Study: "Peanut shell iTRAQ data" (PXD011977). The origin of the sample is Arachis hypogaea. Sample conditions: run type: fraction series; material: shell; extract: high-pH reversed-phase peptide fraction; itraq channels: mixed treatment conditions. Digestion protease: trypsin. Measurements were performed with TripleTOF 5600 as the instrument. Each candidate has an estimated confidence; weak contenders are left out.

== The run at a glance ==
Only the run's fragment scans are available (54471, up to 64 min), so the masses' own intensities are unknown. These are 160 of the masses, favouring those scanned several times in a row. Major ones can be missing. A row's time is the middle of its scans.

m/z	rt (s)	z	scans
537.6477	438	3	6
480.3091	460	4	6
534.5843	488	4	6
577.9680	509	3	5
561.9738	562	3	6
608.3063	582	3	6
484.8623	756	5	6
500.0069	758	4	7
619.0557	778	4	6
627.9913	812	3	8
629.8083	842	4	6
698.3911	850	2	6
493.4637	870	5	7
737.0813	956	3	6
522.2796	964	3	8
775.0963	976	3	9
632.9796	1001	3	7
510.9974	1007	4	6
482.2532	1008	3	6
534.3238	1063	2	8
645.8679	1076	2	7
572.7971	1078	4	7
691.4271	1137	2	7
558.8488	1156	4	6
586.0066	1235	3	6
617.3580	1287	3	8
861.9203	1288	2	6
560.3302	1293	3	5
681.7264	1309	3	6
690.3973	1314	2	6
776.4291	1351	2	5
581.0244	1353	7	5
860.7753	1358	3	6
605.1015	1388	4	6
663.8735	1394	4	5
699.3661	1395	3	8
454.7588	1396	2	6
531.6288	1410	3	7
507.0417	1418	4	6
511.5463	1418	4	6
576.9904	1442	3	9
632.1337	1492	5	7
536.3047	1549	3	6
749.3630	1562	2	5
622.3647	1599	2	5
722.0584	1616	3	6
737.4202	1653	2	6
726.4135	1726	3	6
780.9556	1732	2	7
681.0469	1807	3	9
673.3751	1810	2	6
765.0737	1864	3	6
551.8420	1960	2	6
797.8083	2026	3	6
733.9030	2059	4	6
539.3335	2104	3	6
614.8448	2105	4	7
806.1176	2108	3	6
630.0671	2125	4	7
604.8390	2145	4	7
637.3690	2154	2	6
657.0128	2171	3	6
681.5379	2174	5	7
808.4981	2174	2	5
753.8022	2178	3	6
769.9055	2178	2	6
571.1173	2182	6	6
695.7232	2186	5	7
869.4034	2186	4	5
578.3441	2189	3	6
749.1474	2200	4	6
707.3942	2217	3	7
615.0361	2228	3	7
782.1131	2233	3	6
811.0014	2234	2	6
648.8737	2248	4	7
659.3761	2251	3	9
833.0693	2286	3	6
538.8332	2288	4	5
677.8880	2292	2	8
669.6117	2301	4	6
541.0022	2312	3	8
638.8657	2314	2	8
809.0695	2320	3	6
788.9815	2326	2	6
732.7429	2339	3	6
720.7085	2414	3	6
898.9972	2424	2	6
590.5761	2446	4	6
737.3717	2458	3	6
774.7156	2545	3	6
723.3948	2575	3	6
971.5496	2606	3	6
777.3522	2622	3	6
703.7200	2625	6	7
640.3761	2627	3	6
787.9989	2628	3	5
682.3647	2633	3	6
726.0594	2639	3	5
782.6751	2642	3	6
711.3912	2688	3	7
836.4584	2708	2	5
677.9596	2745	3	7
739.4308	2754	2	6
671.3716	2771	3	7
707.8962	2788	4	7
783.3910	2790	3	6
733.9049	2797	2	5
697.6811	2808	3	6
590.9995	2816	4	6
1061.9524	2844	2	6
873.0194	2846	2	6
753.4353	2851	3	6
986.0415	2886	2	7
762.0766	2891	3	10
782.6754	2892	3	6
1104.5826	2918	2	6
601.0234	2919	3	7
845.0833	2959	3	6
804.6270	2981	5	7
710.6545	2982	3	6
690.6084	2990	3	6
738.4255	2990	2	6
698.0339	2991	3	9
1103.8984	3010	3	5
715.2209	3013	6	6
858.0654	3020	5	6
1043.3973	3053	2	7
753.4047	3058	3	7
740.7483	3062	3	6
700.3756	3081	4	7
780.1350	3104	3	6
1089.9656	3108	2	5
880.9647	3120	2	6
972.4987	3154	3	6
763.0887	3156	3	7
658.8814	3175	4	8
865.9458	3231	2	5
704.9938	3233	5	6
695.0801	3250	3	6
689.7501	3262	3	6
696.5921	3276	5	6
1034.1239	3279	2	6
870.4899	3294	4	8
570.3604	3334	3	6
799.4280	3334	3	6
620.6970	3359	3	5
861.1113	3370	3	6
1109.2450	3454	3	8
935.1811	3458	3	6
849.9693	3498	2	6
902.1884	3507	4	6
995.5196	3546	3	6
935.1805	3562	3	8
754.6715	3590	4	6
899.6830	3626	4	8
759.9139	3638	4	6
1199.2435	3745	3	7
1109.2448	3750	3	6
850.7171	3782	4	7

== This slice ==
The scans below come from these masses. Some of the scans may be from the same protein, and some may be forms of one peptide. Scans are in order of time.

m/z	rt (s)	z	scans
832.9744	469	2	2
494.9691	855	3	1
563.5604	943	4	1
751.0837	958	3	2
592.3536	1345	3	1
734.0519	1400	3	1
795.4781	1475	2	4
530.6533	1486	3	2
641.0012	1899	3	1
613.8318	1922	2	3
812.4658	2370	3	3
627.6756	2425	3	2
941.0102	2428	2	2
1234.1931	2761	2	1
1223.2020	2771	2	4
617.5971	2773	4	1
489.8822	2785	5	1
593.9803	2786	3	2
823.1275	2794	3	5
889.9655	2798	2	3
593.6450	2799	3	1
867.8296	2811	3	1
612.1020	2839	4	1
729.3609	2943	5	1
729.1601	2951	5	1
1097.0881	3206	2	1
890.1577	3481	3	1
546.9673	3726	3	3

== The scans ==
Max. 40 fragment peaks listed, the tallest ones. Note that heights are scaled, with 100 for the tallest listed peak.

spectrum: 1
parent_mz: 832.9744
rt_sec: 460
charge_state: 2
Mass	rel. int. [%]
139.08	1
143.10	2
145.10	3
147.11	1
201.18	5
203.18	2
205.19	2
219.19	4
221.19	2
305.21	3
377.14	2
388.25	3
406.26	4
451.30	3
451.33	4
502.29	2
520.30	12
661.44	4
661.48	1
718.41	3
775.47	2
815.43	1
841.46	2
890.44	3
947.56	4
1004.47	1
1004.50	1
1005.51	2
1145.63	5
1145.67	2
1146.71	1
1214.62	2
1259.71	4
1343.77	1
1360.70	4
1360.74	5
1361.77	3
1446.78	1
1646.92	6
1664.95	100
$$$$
Peak assignments: y3 +PLK(itraq8) at 661.44, y6 +N(deam)GN at 947.56, y8 +PT at 1145.63, y9 +N at 1259.71, b1 +(itraq8)-T at 406.26, b2 +N at 520.30, b4 +PT at 718.41, b6 +N(deam)G at 890.44, b7 +N at 1004.50, b9 +PL at 1214.62, b2-H2O at 502.29, b5-H2O at 815.43, tag ion at 305.21
First choice: (itraq8)-TNPTN(deam)GNPLK(itraq8)
Conf.: 90%
Close rivals: none
Source protein: Agglutinin (Ahy_B09g099017, A0A444XSM6)

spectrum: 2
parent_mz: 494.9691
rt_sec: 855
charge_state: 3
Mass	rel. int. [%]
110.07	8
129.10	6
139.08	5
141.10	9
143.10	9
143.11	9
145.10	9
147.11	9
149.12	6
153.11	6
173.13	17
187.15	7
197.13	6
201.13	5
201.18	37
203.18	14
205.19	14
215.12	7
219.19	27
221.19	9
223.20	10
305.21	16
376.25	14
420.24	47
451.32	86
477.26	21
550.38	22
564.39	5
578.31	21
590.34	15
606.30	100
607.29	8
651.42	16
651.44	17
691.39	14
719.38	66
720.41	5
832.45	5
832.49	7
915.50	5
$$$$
Peak assignments: y1 +K(itraq8) at 451.32, y2 +V at 550.38, y3 +T at 651.44, b1 +(itraq8)-N(deam) at 420.24, b2 +G at 477.26, b3 +E at 606.30, b4 +I at 719.38, b5 +L at 832.49, b6-H2O at 915.50, a3 at 578.31, a4 at 691.39, tag ion at 305.21
First choice: (itraq8)-N(deam)GEILTVK(itraq8)
Conf.: 99%
Close rivals: none
Source protein: Agglutinin (Ahy_B09g099017, A0A444XSM6)

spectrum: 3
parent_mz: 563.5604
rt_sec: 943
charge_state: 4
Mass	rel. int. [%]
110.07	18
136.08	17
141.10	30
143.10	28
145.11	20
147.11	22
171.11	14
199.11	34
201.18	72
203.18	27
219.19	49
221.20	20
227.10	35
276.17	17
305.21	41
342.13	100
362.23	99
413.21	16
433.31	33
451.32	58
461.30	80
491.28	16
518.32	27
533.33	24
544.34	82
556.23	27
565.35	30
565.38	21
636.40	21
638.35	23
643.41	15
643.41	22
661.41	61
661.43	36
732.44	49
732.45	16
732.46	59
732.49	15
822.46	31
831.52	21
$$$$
Peak assignments: y1 +K(itraq8) at 451.32, y2 +N at 565.35, y3 +A at 636.40, y5 +DA at 822.46, b1 +(itraq8)-G at 362.23, b2 +V at 461.30, b4 +TV at 661.41, b5 +A at 732.45, b6 +V at 831.52, b3-H2O at 544.34, b4-H2O at 643.41, a2 at 433.31, internal PED at 342.13
First choice: (itraq8)-GVTVAVASPEDVDAANK(itraq8)
Conf.: 99%
Close rivals: none
Source protein: Presequence protease 1/mitochondrial (Ahy_B09g096399, A0A444XKJ4)

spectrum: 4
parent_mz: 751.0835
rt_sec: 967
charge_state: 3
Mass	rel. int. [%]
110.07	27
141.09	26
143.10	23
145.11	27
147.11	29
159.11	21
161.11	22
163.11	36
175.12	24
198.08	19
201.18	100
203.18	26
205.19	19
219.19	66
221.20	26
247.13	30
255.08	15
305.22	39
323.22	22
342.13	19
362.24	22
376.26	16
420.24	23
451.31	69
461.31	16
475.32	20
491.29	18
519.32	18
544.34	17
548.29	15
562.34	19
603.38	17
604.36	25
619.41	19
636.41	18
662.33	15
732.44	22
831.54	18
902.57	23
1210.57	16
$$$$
Same neutral mass as scan 3, at another charge and at about the same time. The peaks in common include scan 3's b1, b2, b5, b6 and y1.
Peak assignments: y1 +K(itraq8) at 451.31, b1 +(itraq8)-G at 362.24, b2 +V at 461.31, b3 +T at 562.34, b5 +VA at 732.44, b6 +V at 831.54, b7 +A at 902.57, b3-H2O at 544.34
First choice: (itraq8)-GVTVAVASPEDVDAANK(itraq8)
Conf.: 90%
Close rivals: none
Source protein: Presequence protease 1/mitochondrial (Ahy_B09g096399, A0A444XKJ4)

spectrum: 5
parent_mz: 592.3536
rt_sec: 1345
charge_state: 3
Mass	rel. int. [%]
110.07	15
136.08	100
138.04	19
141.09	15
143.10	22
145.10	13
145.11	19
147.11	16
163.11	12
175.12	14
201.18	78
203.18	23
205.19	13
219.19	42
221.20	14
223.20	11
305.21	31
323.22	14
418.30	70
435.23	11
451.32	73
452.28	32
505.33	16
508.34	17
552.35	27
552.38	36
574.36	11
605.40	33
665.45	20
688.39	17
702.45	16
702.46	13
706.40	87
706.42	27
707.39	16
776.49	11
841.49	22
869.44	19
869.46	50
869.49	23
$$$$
Peak assignments: y1 +K(itraq8) at 451.32, y3 +LT at 665.45, b1 +(itraq8)-L at 418.30, b2 +S at 505.33, b4 +SN at 706.40, b5 +Y at 869.46, y4-NH3 at 776.49, b4-H2O at 688.39, immonium Y at 136.08, tag ion at 305.21
First choice: (itraq8)-LSSNYIQLTK(itraq8)
Conf.: 99%
Close rivals: none
Source protein: Agglutinin (Ahy_B09g099017, A0A444XSM6)

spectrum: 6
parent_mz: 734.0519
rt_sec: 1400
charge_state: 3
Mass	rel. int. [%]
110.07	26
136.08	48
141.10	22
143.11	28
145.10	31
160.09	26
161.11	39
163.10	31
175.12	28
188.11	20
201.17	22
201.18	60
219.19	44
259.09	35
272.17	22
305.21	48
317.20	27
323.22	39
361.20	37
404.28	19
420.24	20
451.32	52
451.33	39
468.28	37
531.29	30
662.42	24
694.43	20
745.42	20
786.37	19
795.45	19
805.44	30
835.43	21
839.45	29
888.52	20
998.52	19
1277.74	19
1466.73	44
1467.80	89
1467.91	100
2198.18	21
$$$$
Peak assignments: y1 +K(itraq8) at 451.32
First choice: (itraq8)-AM(ox)TPPEESQGSNISK(itraq8)
Conf.: 55%
Close rivals: (itraq8)-PSHPEVAEHDPRSLAPR isolated at M+1 (prob. 10%)
Different peptides fit this precursor.
Source protein: ABC-type xenobiotic transporter (Ahy_A09g046242, A0A445BP79), if the peptide is right

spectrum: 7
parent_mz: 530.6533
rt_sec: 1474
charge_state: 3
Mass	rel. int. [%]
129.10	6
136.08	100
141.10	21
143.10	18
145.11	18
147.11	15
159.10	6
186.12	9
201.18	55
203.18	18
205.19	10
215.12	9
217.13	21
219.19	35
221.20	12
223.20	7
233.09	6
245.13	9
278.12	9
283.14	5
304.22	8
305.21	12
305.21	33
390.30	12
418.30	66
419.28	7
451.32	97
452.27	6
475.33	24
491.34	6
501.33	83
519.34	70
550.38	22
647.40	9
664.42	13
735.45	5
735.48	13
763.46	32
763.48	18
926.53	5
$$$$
Peak assignments: y1 +K(itraq8) at 451.32, y2 +V at 550.38, y3 +N at 664.42, b1 +(itraq8)-L at 418.30, b2 +T at 519.34, b4 +PF at 763.46, b5 +Y at 926.53, y3-NH3 at 647.40, b2-H2O at 501.33, a1 at 390.30, a2 at 491.34, internal PF-CO at 217.13, internal PF at 245.13, immonium Y at 136.08, tag ion at 305.21
First choice: (itraq8)-LTPFYNVK(itraq8)
Conf.: 99%
Close rivals: none
Source protein: Acetylornithine deacetylase (Ahy_B05g079769, A0A444ZAW8)

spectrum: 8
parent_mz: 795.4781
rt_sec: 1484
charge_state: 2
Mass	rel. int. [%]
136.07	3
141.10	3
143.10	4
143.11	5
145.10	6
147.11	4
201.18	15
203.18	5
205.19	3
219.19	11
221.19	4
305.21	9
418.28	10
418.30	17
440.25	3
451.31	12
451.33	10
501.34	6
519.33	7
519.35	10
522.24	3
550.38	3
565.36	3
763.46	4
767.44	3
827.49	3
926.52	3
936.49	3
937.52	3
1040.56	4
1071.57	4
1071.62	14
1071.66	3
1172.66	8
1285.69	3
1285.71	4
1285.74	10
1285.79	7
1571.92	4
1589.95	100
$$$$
The same neutral mass as scan 7, at another charge and at about the same time. Recurring here: scan 7's b1, b2, b4, b5, y1 and y2.
Peak assignments: y1 +K(itraq8) at 451.31, y2 +V at 550.38, y4 +YN at 827.49, y6 +PF at 1071.62, y7 +T at 1172.66, b1 +(itraq8)-L at 418.30, b2 +T at 519.35, b4 +PF at 763.46, b5 +Y at 926.52, b6 +N at 1040.56, b2-H2O at 501.34, prec at 1589.95, immonium Y at 136.07, tag ion at 305.21
First choice: (itraq8)-LTPFYNVK(itraq8)
Conf.: 99%
Close rivals: none
Source protein: Acetylornithine deacetylase (Ahy_B05g079769, A0A444ZAW8)

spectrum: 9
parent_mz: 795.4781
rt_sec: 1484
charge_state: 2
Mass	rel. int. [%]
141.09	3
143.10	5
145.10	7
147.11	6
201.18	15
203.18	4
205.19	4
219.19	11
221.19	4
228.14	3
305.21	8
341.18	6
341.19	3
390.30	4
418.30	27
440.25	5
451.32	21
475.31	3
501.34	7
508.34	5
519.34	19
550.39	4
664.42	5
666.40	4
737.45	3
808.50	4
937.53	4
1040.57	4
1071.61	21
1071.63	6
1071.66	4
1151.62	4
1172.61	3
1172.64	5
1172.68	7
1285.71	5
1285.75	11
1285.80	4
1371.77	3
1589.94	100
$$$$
Same precursor as scan 8 and at about the same time. Shared peaks include scan 8's b1, b2, b6, y1, y6 and y7.
Peak assignments: y1 +K(itraq8) at 451.32, y2 +V at 550.39, y3 +N at 664.42, y6 +PFY at 1071.61, y7 +T at 1172.68, b1 +(itraq8)-L at 418.30, b2 +T at 519.34, b6 at 1040.57, b2-H2O at 501.34, a1 at 390.30, prec at 1589.94, tag ion at 305.21
First choice: (itraq8)-LTPFYNVK(itraq8)
Conf.: 99%
Close rivals: none
Source protein: Acetylornithine deacetylase (Ahy_B05g079769, A0A444ZAW8)

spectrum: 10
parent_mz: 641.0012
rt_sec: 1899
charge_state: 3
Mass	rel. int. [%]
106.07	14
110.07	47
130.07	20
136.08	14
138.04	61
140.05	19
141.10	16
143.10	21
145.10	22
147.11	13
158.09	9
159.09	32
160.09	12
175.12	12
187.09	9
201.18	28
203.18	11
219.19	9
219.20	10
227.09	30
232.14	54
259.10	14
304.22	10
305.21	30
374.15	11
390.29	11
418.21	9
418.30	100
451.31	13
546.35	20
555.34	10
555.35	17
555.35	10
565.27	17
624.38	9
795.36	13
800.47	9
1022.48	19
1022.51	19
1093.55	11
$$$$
Peak assignments: y1 +R at 175.12, y2 +G at 232.14, y4 +AD at 418.21, y5 +F at 565.27, y7 +TE at 795.36, y10 +GGL at 1022.48, b1 +(itraq8)-L at 418.30, b2 +H at 555.35, y1-NH3 at 158.09, b3-H2O at 624.38, immonium H at 110.07, immonium W at 159.09, tag ion at 305.21
First choice: (itraq8)-LHSWAGGLTEFADGR
Conf.: 99%
Close rivals: none
Source protein: glucan endo-1,3-beta-D-glucosidase (Ahy_A10g047303, A0A445B277)

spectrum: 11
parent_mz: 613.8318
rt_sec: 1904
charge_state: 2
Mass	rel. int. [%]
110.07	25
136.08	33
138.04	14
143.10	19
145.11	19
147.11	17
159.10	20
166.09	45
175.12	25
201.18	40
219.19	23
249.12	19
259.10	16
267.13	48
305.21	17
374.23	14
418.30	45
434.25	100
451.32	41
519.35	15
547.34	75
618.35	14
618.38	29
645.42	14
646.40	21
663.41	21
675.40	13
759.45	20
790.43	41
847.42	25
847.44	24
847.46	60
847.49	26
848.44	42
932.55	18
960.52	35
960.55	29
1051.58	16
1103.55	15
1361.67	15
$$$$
Peak assignments: y1 +F at 166.09, y2 +T at 267.13, b1 +(itraq8)-E at 434.25, b2 +I at 547.34, b3 +A at 618.38, b4 +G at 675.40, b5 +D at 790.43, b6 +G at 847.44, b7 +L at 960.52, y2-H2O at 249.12, a2 at 519.35, tag ion at 305.21
First choice: (itraq8)-EIAGDGLTF
Conf.: 99%
Close rivals: none
Source protein: Agglutinin (Ahy_B09g099017, A0A444XSM6)

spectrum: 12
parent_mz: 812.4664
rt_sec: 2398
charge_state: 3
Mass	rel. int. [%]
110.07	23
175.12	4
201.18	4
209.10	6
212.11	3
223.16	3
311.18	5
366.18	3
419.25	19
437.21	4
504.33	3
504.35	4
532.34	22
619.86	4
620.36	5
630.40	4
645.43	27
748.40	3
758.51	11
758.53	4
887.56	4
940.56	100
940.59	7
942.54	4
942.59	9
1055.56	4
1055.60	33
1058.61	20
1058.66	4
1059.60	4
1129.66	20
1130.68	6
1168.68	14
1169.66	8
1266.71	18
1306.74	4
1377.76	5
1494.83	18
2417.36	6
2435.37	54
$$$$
Peak assignments: y1 +R at 175.12, y5 at 630.40, y8 +PNV at 940.56, y9 +D at 1055.60, y10 +I at 1168.68, b1 +(itraq8)-N at 419.25, b2 +L at 532.34, b3 +I at 645.43, b4 +L at 758.51, b7 +QGD at 1058.61, b8 +A at 1129.66, b9 +H at 1266.71, b11 +ID at 1494.83, a2 at 504.35, internal AH at 209.10, internal PN at 212.11, internal DAHI at 437.21, immonium H at 110.07
First choice: (itraq8)-NLILQGDAHIDPNVLQLTR isolated at M+1
Conf.: 90%
Close rivals: none
Source protein: Lectin (Ahy_B09g098987, A0A444XSL0)

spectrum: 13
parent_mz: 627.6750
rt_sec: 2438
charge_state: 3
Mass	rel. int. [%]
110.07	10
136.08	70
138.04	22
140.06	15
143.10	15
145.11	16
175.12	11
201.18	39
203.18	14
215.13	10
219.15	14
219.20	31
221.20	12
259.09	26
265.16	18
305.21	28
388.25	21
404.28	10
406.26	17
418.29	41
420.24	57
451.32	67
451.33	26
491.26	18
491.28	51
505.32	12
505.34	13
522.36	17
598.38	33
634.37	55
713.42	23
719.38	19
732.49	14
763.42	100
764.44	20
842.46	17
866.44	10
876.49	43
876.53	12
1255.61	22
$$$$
Peak assignments: y1 +K(itraq8) at 451.32, y2 +F at 598.38, y3 +D at 713.42, y4 +E at 842.46, b1 +(itraq8)-T at 406.26, b2 +V at 505.34, b3 +E at 634.37, b4 +E at 763.42, b5 +I at 876.49, internal EE at 259.09, immonium Y at 136.08, tag ion at 305.21
First choice: (itraq8)-TVEEIYEDFK(itraq8)
Conf.: 99%
Close rivals: none
Source protein: PHD finger protein ALFIN-LIKE (Ahy_A08g039013, A0A444Y8V9)

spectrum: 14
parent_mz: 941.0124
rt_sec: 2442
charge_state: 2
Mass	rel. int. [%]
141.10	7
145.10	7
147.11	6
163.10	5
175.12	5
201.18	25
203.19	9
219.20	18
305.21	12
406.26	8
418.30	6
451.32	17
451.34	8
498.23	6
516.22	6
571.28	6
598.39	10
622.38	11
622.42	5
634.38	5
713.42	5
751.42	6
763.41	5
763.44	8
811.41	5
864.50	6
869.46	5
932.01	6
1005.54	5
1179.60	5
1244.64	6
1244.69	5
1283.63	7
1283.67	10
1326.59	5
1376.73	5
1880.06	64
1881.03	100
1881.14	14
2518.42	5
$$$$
Same neutral mass as scan 13, in a different charge state and at about the same time. Recurring here: scan 13's b1, b3, b4, y1, y2 and y3.
Peak assignments: y1 +K(itraq8) at 451.32, y2 +F at 598.39, y3 +D at 713.42, y5 +YE at 1005.54, b1 +(itraq8)-T at 406.26, b3 +VE at 634.38, b4 +E at 763.41, b8 at 1283.63, prec-H2O^2 at 932.01, tag ion at 305.21
First choice: (itraq8)-TVEEIYEDFK(itraq8)
Conf.: 90%
Close rivals: none
Source protein: PHD finger protein ALFIN-LIKE (Ahy_A08g039013, A0A444Y8V9)

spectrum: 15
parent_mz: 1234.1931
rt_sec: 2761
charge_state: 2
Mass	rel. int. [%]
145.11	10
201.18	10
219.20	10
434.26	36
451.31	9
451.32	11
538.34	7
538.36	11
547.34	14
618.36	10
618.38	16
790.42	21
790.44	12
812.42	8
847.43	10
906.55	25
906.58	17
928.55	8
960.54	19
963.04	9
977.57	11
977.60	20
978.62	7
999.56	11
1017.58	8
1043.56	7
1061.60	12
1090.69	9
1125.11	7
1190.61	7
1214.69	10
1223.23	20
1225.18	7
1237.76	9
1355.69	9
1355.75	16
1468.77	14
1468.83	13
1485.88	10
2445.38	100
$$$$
Peak assignments: none made
First choice: no confident match

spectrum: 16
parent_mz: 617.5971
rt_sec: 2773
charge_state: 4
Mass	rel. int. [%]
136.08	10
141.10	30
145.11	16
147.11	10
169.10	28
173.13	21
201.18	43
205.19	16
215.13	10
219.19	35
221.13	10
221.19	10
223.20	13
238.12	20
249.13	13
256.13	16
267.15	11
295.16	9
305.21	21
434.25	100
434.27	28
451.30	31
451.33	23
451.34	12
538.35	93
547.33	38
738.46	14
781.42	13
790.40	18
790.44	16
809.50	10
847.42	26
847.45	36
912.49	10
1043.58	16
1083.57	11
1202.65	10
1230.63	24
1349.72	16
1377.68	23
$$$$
Peak assignments: y1 +K(itraq8) at 451.33, y2 +S at 538.35, y4 +SI at 738.46, y5 +A at 809.50, b1 +(itraq8)-E at 434.25, b2 +I at 547.33, b8 at 1083.57, b9 +F at 1230.63, b10 +F at 1377.68, tag ion at 305.21
First choice: (itraq8)-EIAGDGLTFFIAPASISK(itraq8), carrying a sodium ion in place of a proton (+21.982 Da) at an undetermined site
Conf.: 90%
Close rivals: none
Source protein: Agglutinin (Ahy_B09g099017, A0A444XSM6)

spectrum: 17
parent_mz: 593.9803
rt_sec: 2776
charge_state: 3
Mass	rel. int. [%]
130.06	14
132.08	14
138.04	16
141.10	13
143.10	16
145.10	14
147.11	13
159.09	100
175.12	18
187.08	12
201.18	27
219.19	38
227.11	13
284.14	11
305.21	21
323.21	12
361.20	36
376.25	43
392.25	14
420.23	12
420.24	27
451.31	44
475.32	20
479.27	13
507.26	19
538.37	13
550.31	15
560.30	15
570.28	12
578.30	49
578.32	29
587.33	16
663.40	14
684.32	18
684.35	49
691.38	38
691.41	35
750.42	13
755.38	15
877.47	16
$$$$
Peak assignments: y1 +R at 175.12, y2 +W at 361.20, y5 +PPE at 684.35, y6 +A at 755.38, b1 +(itraq8)-D at 420.24, b2 +S at 507.26, b3 +A at 578.30, b4 +L at 691.38, b5 +W at 877.47, b3-H2O at 560.30, a1 at 392.25, a2 at 479.27, a3 at 550.31, a4 at 663.40, immonium W at 159.09, tag ion at 305.21
First choice: (itraq8)-DSALWFAPPEWR isolated at M+1
Conf.: 99%
Close rivals: none
Source protein: glucan endo-1,3-beta-D-glucosidase (Ahy_A10g047303, A0A445B277)

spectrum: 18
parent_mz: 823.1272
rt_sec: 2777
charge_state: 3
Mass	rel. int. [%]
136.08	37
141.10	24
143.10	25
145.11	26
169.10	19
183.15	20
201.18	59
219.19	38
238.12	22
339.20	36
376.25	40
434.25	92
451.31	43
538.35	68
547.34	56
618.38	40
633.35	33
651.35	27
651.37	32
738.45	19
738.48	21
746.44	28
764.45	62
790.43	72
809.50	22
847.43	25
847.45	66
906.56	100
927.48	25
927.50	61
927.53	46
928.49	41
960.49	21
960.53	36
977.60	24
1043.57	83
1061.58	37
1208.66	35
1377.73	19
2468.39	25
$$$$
The same neutral mass and time as scan 16, whose b2, y2, y4 and y5 are here too. So this is probably the same peptide, though this scan can't settle it alone.
Peak assignments: none made
First choice: not identified

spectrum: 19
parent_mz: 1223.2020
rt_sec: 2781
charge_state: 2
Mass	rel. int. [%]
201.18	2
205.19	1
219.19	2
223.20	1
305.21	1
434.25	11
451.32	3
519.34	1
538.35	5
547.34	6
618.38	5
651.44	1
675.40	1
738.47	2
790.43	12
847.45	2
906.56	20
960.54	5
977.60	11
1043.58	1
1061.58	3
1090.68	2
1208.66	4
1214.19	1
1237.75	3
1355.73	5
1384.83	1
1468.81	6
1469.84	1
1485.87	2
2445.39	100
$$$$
Relative to scan 16, the neutral mass is about 21.97 Da lighter. The peaks in common include that scan's b1, b2, y1, y2 and y4. Shifted by that mass: that scan's b8 to 1061.58, b9 to 1208.66, b10 to 1355.73.
Peak assignments: y1 +K(itraq8) at 451.32, y2 +S at 538.35, y3 +I at 651.44, y4 +S at 738.47, y6 +PA at 906.56, y7 +A at 977.60, y8 +I at 1090.68, y9 +F at 1237.75, y10 +F at 1384.83, y11 +T at 1485.87, b1 +(itraq8)-E at 434.25, b2 +I at 547.34, b3 +A at 618.38, b4 +G at 675.40, b5 +D at 790.43, b6 +G at 847.45, b7 +L at 960.54, b8 +T at 1061.58, b9 +F at 1208.66, b10 +F at 1355.73, b11 +I at 1468.81, b8-H2O at 1043.58, a2 at 519.34, prec-H2O^2 at 1214.19, prec at 2445.39
First choice: (itraq8)-EIAGDGLTFFIAPASISK(itraq8)
Conf.: 99%
Close rivals: none
Source protein: Agglutinin (Ahy_B09g099017, A0A444XSM6)

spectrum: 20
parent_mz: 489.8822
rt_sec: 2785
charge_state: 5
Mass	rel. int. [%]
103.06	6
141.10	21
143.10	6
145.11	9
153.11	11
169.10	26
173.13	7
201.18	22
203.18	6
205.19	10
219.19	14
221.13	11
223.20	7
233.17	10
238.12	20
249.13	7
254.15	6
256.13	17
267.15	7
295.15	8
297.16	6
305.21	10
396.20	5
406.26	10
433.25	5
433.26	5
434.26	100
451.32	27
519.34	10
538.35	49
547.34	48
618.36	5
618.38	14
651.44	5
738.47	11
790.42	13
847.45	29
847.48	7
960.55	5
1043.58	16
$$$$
Same neutral mass as scan 19, at another charge and at about the same time. Shared peaks include scan 19's b3, b5, b6, b7, y1, y2, y3 and y4.
Peak assignments: y1 +K(itraq8) at 451.32, y2 +S at 538.35, y3 +I at 651.44, y4 +S at 738.47, b1 +(itraq8)-E at 434.26, b2 +I at 547.34, b3 +A at 618.38, b5 +GD at 790.42, b6 +G at 847.45, b7 +L at 960.55, b8-H2O at 1043.58, a1 at 406.26, a2 at 519.34, internal AP-CO at 141.10, internal AP at 169.10, internal TF-CO at 221.13, internal PAS-H2O at 238.12, internal TF at 249.13, internal PAS at 256.13, tag ion at 305.21
First choice: (itraq8)-EIAGDGLTFFIAPASISK(itraq8)
Conf.: 99%
Close rivals: none
Source protein: Agglutinin (Ahy_B09g099017, A0A444XSM6)

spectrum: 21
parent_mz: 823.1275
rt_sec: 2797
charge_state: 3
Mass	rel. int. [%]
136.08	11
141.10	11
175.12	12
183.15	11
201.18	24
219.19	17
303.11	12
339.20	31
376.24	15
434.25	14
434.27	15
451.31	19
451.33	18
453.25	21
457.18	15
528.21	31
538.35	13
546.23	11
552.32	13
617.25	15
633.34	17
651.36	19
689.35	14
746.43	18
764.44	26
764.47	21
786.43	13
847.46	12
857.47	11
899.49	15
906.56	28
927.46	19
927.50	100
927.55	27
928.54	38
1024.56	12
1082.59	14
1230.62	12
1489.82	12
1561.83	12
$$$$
Peak assignments: y1 +K(itraq8) at 451.33, y2 +S at 538.35, y6 at 906.56, b9 at 1230.62, b12 +FIA at 1561.83
First choice: (itraq8)-EIAGDGLTFFIAPASISK(itraq8) plus a sodium ion in place of a proton (+21.982 Da), site not determined
Conf.: 40%
Close rivals: none
Source protein: Agglutinin (Ahy_B09g099017, A0A444XSM6), if the peptide is right

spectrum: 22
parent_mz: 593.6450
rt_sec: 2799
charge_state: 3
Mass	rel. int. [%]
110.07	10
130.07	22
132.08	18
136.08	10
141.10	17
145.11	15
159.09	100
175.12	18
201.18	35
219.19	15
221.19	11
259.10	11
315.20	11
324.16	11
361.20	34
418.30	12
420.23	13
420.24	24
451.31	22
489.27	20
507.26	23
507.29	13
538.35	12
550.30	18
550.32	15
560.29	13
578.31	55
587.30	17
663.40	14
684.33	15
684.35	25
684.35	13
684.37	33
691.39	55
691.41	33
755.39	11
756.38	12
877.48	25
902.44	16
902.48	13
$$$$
Peak assignments: y1 +R at 175.12, y2 +W at 361.20, y4 +PE at 587.30, y5 +P at 684.35, y6 +A at 755.39, y7 +F at 902.44, b1 +(itraq8)-D at 420.24, b2 +S at 507.26, b3 +A at 578.31, b4 +L at 691.39, b5 +W at 877.48, b2-H2O at 489.27, a3 at 550.32, a4 at 663.40, immonium W at 159.09
First choice: (itraq8)-DSALWFAPPEWR
Conf.: 99%
Close rivals: none
Source protein: glucan endo-1,3-beta-D-glucosidase (Ahy_A10g047303, A0A445B277)

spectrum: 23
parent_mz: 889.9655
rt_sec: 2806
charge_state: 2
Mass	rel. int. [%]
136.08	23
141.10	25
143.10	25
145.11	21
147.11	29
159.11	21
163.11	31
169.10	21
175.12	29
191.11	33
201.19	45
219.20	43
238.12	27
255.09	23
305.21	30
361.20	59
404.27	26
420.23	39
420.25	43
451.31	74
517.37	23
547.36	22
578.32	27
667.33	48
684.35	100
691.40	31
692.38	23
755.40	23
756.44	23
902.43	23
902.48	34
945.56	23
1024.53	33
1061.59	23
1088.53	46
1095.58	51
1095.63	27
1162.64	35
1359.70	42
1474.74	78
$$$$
Same neutral mass as scan 22, in a different charge state and at about the same time. Recurring here: that scan's b1, b3, y1, y2, y5 and y6.
Peak assignments: y1 +R at 175.12, y2 +W at 361.20, y5 +PPE at 684.35, y6 +A at 755.40, y8 +WF at 1088.53, y11 +SAL at 1359.70, b1 +(itraq8)-D at 420.25, b3 +SA at 578.32, b4 +L at 691.40, b6 +WF at 1024.53, b7 +A at 1095.58, y5-NH3 at 667.33
First choice: (itraq8)-DSALWFAPPEWR
Conf.: 99%
Close rivals: none
Source protein: glucan endo-1,3-beta-D-glucosidase (Ahy_A10g047303, A0A445B277)

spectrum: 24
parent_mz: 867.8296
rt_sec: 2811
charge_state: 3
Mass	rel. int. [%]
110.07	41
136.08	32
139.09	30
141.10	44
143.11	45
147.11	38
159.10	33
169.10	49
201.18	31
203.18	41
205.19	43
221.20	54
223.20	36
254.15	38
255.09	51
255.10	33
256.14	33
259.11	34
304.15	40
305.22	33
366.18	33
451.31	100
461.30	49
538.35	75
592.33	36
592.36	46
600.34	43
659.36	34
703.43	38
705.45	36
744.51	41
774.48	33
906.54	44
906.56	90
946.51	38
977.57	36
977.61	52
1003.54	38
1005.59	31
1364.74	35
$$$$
Relative to scan 19, the neutral mass is about 156.08 Da heavier. The peaks in common include that scan's y1, y2 and y6. Moved by the same mass: that scan's b2 to 703.43 (b3 here), b5 to 946.51 (b6 here), b6 to 1003.54 (b7 here), b9 to 1364.74 (b10 here).
Peak assignments: y1 +K(itraq8) at 451.31, y2 +S at 538.35, y6 at 906.56, y7 +A at 977.57, b3 +(itraq8)-REI at 703.43, b4 +A at 774.48, b6 +GD at 946.51, b7 +G at 1003.54, b10 +LTF at 1364.74, b9-H2O^2 at 600.34
First choice: (itraq8)-REIAGDGLTFFIAPASISK(itraq8)
Conf.: 99%
Close rivals: none
Source protein: Agglutinin (Ahy_B09g099017, A0A444XSM6)

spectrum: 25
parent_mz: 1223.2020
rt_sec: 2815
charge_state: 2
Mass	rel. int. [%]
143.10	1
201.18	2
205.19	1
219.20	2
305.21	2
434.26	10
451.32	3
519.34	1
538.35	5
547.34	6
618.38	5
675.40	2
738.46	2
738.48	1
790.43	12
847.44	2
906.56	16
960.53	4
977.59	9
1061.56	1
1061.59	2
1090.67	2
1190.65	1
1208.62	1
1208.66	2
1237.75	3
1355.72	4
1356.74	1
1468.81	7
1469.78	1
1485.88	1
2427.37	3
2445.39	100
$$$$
The same precursor as scan 19. The peaks in common include scan 19's y1, y2, y4, y6, y7, y8, y9 and y11.
Peak assignments: y1 +K(itraq8) at 451.32, y2 +S at 538.35, y4 +SI at 738.46, y6 +PA at 906.56, y7 +A at 977.59, y8 +I at 1090.67, y9 +F at 1237.75, y11 +TF at 1485.88, b1 +(itraq8)-E at 434.26, b2 +I at 547.34, b3 +A at 618.38, b4 +G at 675.40, b5 +D at 790.43, b6 +G at 847.44, b7 +L at 960.53, b8 +T at 1061.59, b9 +F at 1208.66, b10 +F at 1355.72, b11 +I at 1468.81, b9-H2O at 1190.65, a2 at 519.34, prec at 2445.39, tag ion at 305.21
First choice: (itraq8)-EIAGDGLTFFIAPASISK(itraq8)
Conf.: 99%
Close rivals: none
Source protein: Agglutinin (Ahy_B09g099017, A0A444XSM6)

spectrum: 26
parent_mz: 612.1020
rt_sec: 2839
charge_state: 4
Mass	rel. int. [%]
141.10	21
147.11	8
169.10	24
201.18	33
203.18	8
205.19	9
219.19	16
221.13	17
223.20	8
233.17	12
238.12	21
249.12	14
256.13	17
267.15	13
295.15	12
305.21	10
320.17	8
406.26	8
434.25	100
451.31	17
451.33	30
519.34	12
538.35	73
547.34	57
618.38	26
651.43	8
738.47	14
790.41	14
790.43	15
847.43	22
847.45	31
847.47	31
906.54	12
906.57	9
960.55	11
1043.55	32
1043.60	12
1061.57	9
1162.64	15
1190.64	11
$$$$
The same neutral mass as scan 20, in a different charge state. Shared peaks include scan 20's b2, b3, b5, b6, y1, y2, y3 and y4.
Peak assignments: y1 +K(itraq8) at 451.33, y2 +S at 538.35, y3 +I at 651.43, y4 +S at 738.47, y6 +PA at 906.57, b1 +(itraq8)-E at 434.25, b2 +I at 547.34, b3 +A at 618.38, b5 +GD at 790.43, b6 +G at 847.45, b8 +LT at 1061.57, y7-NH3 at 960.55, b8-H2O at 1043.55, b9-H2O at 1190.64, a1 at 406.26, a2 at 519.34, internal AP at 169.10, internal TF-CO at 221.13, internal PAS-H2O at 238.12, internal TF at 249.12, internal PAS at 256.13, internal FF-CO at 267.15, internal FF at 295.15, tag ion at 305.21
First choice: (itraq8)-EIAGDGLTFFIAPASISK(itraq8)
Conf.: 99%
Close rivals: none
Source protein: Agglutinin (Ahy_B09g099017, A0A444XSM6)

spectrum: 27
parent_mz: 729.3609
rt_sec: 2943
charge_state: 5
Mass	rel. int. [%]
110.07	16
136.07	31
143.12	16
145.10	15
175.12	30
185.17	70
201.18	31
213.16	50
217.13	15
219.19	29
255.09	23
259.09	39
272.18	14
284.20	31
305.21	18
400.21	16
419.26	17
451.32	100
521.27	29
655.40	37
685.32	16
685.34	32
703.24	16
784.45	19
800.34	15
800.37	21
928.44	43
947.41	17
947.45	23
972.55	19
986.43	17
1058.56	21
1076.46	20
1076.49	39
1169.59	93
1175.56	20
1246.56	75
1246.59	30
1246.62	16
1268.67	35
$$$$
Peak assignments: y1 +K(itraq8) at 451.32, y3 +GF at 655.40, y4 +E at 784.45, b1 +(itraq8)-N at 419.26, b4^2 +HQD at 400.21, b5 +E at 928.44, b6^2 +L at 521.27, b7 +Q at 1169.59, b8 +V at 1268.67, immonium H at 110.07
First choice: (itraq8)-NHQDELQVIDDEDDLVMLEGNMEGFK(itraq8) isolated at M+1
Conf.: 85%
Close rivals: none
Source protein: SUMO-activating enzyme subunit (Ahy_B08g089835, A0A444XYY5)

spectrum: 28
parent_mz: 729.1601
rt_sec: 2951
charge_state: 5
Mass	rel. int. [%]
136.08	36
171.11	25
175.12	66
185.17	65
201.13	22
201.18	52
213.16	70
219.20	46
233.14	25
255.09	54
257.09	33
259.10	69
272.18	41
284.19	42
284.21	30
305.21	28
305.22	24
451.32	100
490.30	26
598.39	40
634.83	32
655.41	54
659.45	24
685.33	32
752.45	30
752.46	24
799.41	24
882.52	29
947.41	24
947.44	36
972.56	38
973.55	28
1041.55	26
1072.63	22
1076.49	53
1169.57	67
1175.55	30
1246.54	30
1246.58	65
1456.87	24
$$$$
Peak assignments: y1 +K(itraq8) at 451.32, y2 +F at 598.39, y3 +G at 655.41, b4 at 799.41, b7 +ELQ at 1169.57, b8^2 +V at 634.83
First choice: (itraq8)-NHQDELQVIDDEDDLVMLEGNMEGFK(itraq8)
Conf.: 60%
Close rivals: none
Source protein: SUMO-activating enzyme subunit (Ahy_B08g089835, A0A444XYY5), if the peptide is right

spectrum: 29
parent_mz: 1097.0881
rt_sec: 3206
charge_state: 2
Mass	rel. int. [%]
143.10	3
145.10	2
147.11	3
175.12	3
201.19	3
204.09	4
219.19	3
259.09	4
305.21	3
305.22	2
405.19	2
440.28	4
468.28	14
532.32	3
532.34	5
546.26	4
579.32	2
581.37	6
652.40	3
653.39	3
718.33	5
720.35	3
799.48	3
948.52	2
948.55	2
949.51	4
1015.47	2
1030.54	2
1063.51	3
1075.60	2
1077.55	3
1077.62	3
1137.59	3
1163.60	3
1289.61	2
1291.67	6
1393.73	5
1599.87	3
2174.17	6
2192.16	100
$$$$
Peak assignments: y1 +R at 175.12, y4 +PLF at 532.32, y8 at 948.52, y11 +EVD at 1291.67, b1 +(itraq8)-Y at 468.28, b2 +I at 581.37, b3 +A at 652.40, b4 +F at 799.48, a1 at 440.28
First choice: (itraq8)-YIAFTEVDSSEIPLFR isolated at M+2
Conf.: 99%
Close rivals: none
Source protein: Dipeptidyl peptidase (Ahy_A08g038010, A0A445BSD1)

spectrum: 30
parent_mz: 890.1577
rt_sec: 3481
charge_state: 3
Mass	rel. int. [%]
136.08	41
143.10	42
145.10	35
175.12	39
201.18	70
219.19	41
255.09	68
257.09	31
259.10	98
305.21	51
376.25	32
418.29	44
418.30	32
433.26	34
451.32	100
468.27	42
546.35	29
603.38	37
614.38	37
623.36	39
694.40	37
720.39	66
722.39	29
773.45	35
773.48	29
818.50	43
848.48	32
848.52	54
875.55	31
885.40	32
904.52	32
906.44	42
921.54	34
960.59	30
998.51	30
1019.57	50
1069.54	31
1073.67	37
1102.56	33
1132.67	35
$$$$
Peak assignments: y1 +R at 175.12, y9 at 885.40, y10 +I at 998.51, y11 +A at 1069.54, b1 +(itraq8)-Q at 433.26, b2 +I at 546.35, b7 at 1073.67, tag ion at 305.21
First choice: (itraq8)-QIVVSELAQDVLAINAAANN(deam)GPR
Conf.: 45%
Close rivals: (itraq8)-QIVVSELAQDVLAIN(deam)AAANNGPR (prob. 10%); (itraq8)-QIVVSELAQDVLAINAAAN(deam)NGPR (prob. 5%)
These differ only in where the modification sits.
Source protein: Peptidase A1 domain-containing protein (Ahy_A06g027417, A0A445CNK3), if the peptide is right

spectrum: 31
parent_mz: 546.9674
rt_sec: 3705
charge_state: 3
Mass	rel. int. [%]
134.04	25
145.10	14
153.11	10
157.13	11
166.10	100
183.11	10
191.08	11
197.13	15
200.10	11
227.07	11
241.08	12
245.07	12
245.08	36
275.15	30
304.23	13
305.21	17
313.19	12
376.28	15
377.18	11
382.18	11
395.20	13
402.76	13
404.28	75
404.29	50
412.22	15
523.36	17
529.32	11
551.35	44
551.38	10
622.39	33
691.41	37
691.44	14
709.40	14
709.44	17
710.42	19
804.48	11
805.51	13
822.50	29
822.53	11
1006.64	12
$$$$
Peak assignments: y1 +D at 134.04, b1 +(itraq8)-V at 404.28, b2 +F at 551.35, b3 +A at 622.39, b5 +SI at 822.50, b7 +IA at 1006.64, y2-H2O at 245.08, b4-H2O at 691.41, b5-H2O at 804.48, a1 at 376.28, a2 at 523.36, internal IAQ at 313.19, tag ion at 305.21
First choice: (itraq8)-VFASIIAQLEED
Conf.: 99%
Close rivals: none
Source protein: Acetylornithine deacetylase (Ahy_B05g079769, A0A444ZAW8)

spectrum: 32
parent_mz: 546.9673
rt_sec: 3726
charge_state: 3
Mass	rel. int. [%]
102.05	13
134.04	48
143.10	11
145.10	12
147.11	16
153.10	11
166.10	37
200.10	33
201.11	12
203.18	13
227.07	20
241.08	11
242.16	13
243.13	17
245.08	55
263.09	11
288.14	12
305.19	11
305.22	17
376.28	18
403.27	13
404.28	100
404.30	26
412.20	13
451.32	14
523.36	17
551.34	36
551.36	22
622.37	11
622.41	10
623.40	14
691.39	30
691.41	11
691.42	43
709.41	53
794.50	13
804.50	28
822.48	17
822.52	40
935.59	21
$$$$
Same precursor as scan 31 and at about the same time. Shared peaks include scan 31's b1, b2, b5 and y1.
Peak assignments: y1 +D at 134.04, y2 +E at 263.09, b1 +(itraq8)-V at 404.28, b2 +F at 551.34, b4 +AS at 709.41, b5 +I at 822.52, b6 +I at 935.59, y2-H2O at 245.08, b4-H2O at 691.41, b5-H2O at 804.50, a1 at 376.28, a2 at 523.36, a5 at 794.50, internal AQ at 200.10, internal LE at 243.13, immonium E at 102.05
First choice: (itraq8)-VFASIIAQLEED
Conf.: 99%
Close rivals: none
Source protein: Acetylornithine deacetylase (Ahy_B05g079769, A0A444ZAW8)

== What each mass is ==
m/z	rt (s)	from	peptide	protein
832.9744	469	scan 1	(itraq8)-TNPTN(deam)GNPLK(itraq8)	Agglutinin (A0A444XSM6)
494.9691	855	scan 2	(itraq8)-N(deam)GEILTVK(itraq8)	Agglutinin (A0A444XSM6)
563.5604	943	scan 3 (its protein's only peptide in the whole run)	(itraq8)-GVTVAVASPEDVDAANK(itraq8)	Presequence protease 1/mitochondrial (A0A444XKJ4) (rests on one peptide)
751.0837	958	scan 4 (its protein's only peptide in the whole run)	(itraq8)-GVTVAVASPEDVDAANK(itraq8)	Presequence protease 1/mitochondrial (A0A444XKJ4) (rests on one peptide)
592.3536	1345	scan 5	(itraq8)-LSSNYIQLTK(itraq8)	Agglutinin (A0A444XSM6)
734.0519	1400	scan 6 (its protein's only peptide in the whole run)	(itraq8)-AM(ox)TPPEESQGSNISK(itraq8) (uncertain)	ABC-type xenobiotic transporter (A0A445BP79), if the peptide is right (rests on one peptide)
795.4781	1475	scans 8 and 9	(itraq8)-LTPFYNVK(itraq8)	Acetylornithine deacetylase (A0A444ZAW8)
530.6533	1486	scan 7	(itraq8)-LTPFYNVK(itraq8)	Acetylornithine deacetylase (A0A444ZAW8)
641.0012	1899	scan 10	(itraq8)-LHSWAGGLTEFADGR	glucan endo-1,3-beta-D-glucosidase (A0A445B277)
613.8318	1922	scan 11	(itraq8)-EIAGDGLTF	Agglutinin (A0A444XSM6)
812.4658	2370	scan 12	(itraq8)-NLILQGDAHIDPNVLQLTR isolated at M+1	Lectin (A0A444XSL0)
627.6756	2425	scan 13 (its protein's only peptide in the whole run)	(itraq8)-TVEEIYEDFK(itraq8)	PHD finger protein ALFIN-LIKE (A0A444Y8V9) (rests on one peptide)
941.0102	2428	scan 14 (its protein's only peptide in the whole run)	(itraq8)-TVEEIYEDFK(itraq8)	PHD finger protein ALFIN-LIKE (A0A444Y8V9) (rests on one peptide)
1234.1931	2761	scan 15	unassigned	-
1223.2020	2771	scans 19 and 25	(itraq8)-EIAGDGLTFFIAPASISK(itraq8)	Agglutinin (A0A444XSM6)
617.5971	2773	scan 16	(itraq8)-EIAGDGLTFFIAPASISK(itraq8) with a sodium ion in place of a proton (+21.982 Da); the site is not settled	Agglutinin (A0A444XSM6)
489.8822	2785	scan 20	(itraq8)-EIAGDGLTFFIAPASISK(itraq8)	Agglutinin (A0A444XSM6)
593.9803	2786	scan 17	(itraq8)-DSALWFAPPEWR isolated at M+1	glucan endo-1,3-beta-D-glucosidase (A0A445B277)
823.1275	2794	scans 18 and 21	(itraq8)-EIAGDGLTFFIAPASISK(itraq8), carrying a sodium ion in place of a proton (+21.982 Da) at an undetermined site (only a guess)	Agglutinin (A0A444XSM6), if the peptide is right
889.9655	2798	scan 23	(itraq8)-DSALWFAPPEWR	glucan endo-1,3-beta-D-glucosidase (A0A445B277)
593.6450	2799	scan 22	(itraq8)-DSALWFAPPEWR	glucan endo-1,3-beta-D-glucosidase (A0A445B277)
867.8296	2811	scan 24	(itraq8)-REIAGDGLTFFIAPASISK(itraq8)	Agglutinin (A0A444XSM6)
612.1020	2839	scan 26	(itraq8)-EIAGDGLTFFIAPASISK(itraq8)	Agglutinin (A0A444XSM6)
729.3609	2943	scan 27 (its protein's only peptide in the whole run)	(itraq8)-NHQDELQVIDDEDDLVMLEGNMEGFK(itraq8) isolated at M+1	SUMO-activating enzyme subunit (A0A444XYY5) (rests on one peptide)
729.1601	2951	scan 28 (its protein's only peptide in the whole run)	(itraq8)-NHQDELQVIDDEDDLVMLEGNMEGFK(itraq8) (uncertain)	SUMO-activating enzyme subunit (A0A444XYY5), if the peptide is right (rests on one peptide)
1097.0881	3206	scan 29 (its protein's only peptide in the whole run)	(itraq8)-YIAFTEVDSSEIPLFR isolated at M+2	Dipeptidyl peptidase (A0A445BSD1) (rests on one peptide)
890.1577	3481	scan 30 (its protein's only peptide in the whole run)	(itraq8)-QIVVSELAQDVLAINAAANN(deam)GPR (only a guess)	Peptidase A1 domain-containing protein (A0A445CNK3), if the peptide is right (rests on one peptide)
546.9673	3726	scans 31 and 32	(itraq8)-VFASIIAQLEED	Acetylornithine deacetylase (A0A444ZAW8)

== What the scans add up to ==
- Scans 1, 2, 5, 11, 16, 19, 20, 24, 25 and 26: 6 peptides of Agglutinin (Ahy_B09g099017, A0A444XSM6). These scans cover residues 53-72, 112-130 and 202-209 of its 302 residues. Scan 21 may belong here too.
- Scans 7, 8, 9, 31 and 32: 2 peptides of Acetylornithine deacetylase (Ahy_B05g079769, A0A444ZAW8). These scans cover residues 293-300 and 425-436 of its 436 residues.
- Scans 10, 17, 22 and 23: 2 peptides of glucan endo-1,3-beta-D-glucosidase (Ahy_A10g047303, A0A445B277). These scans cover residues 526-540 and 615-626 of its 1481 residues.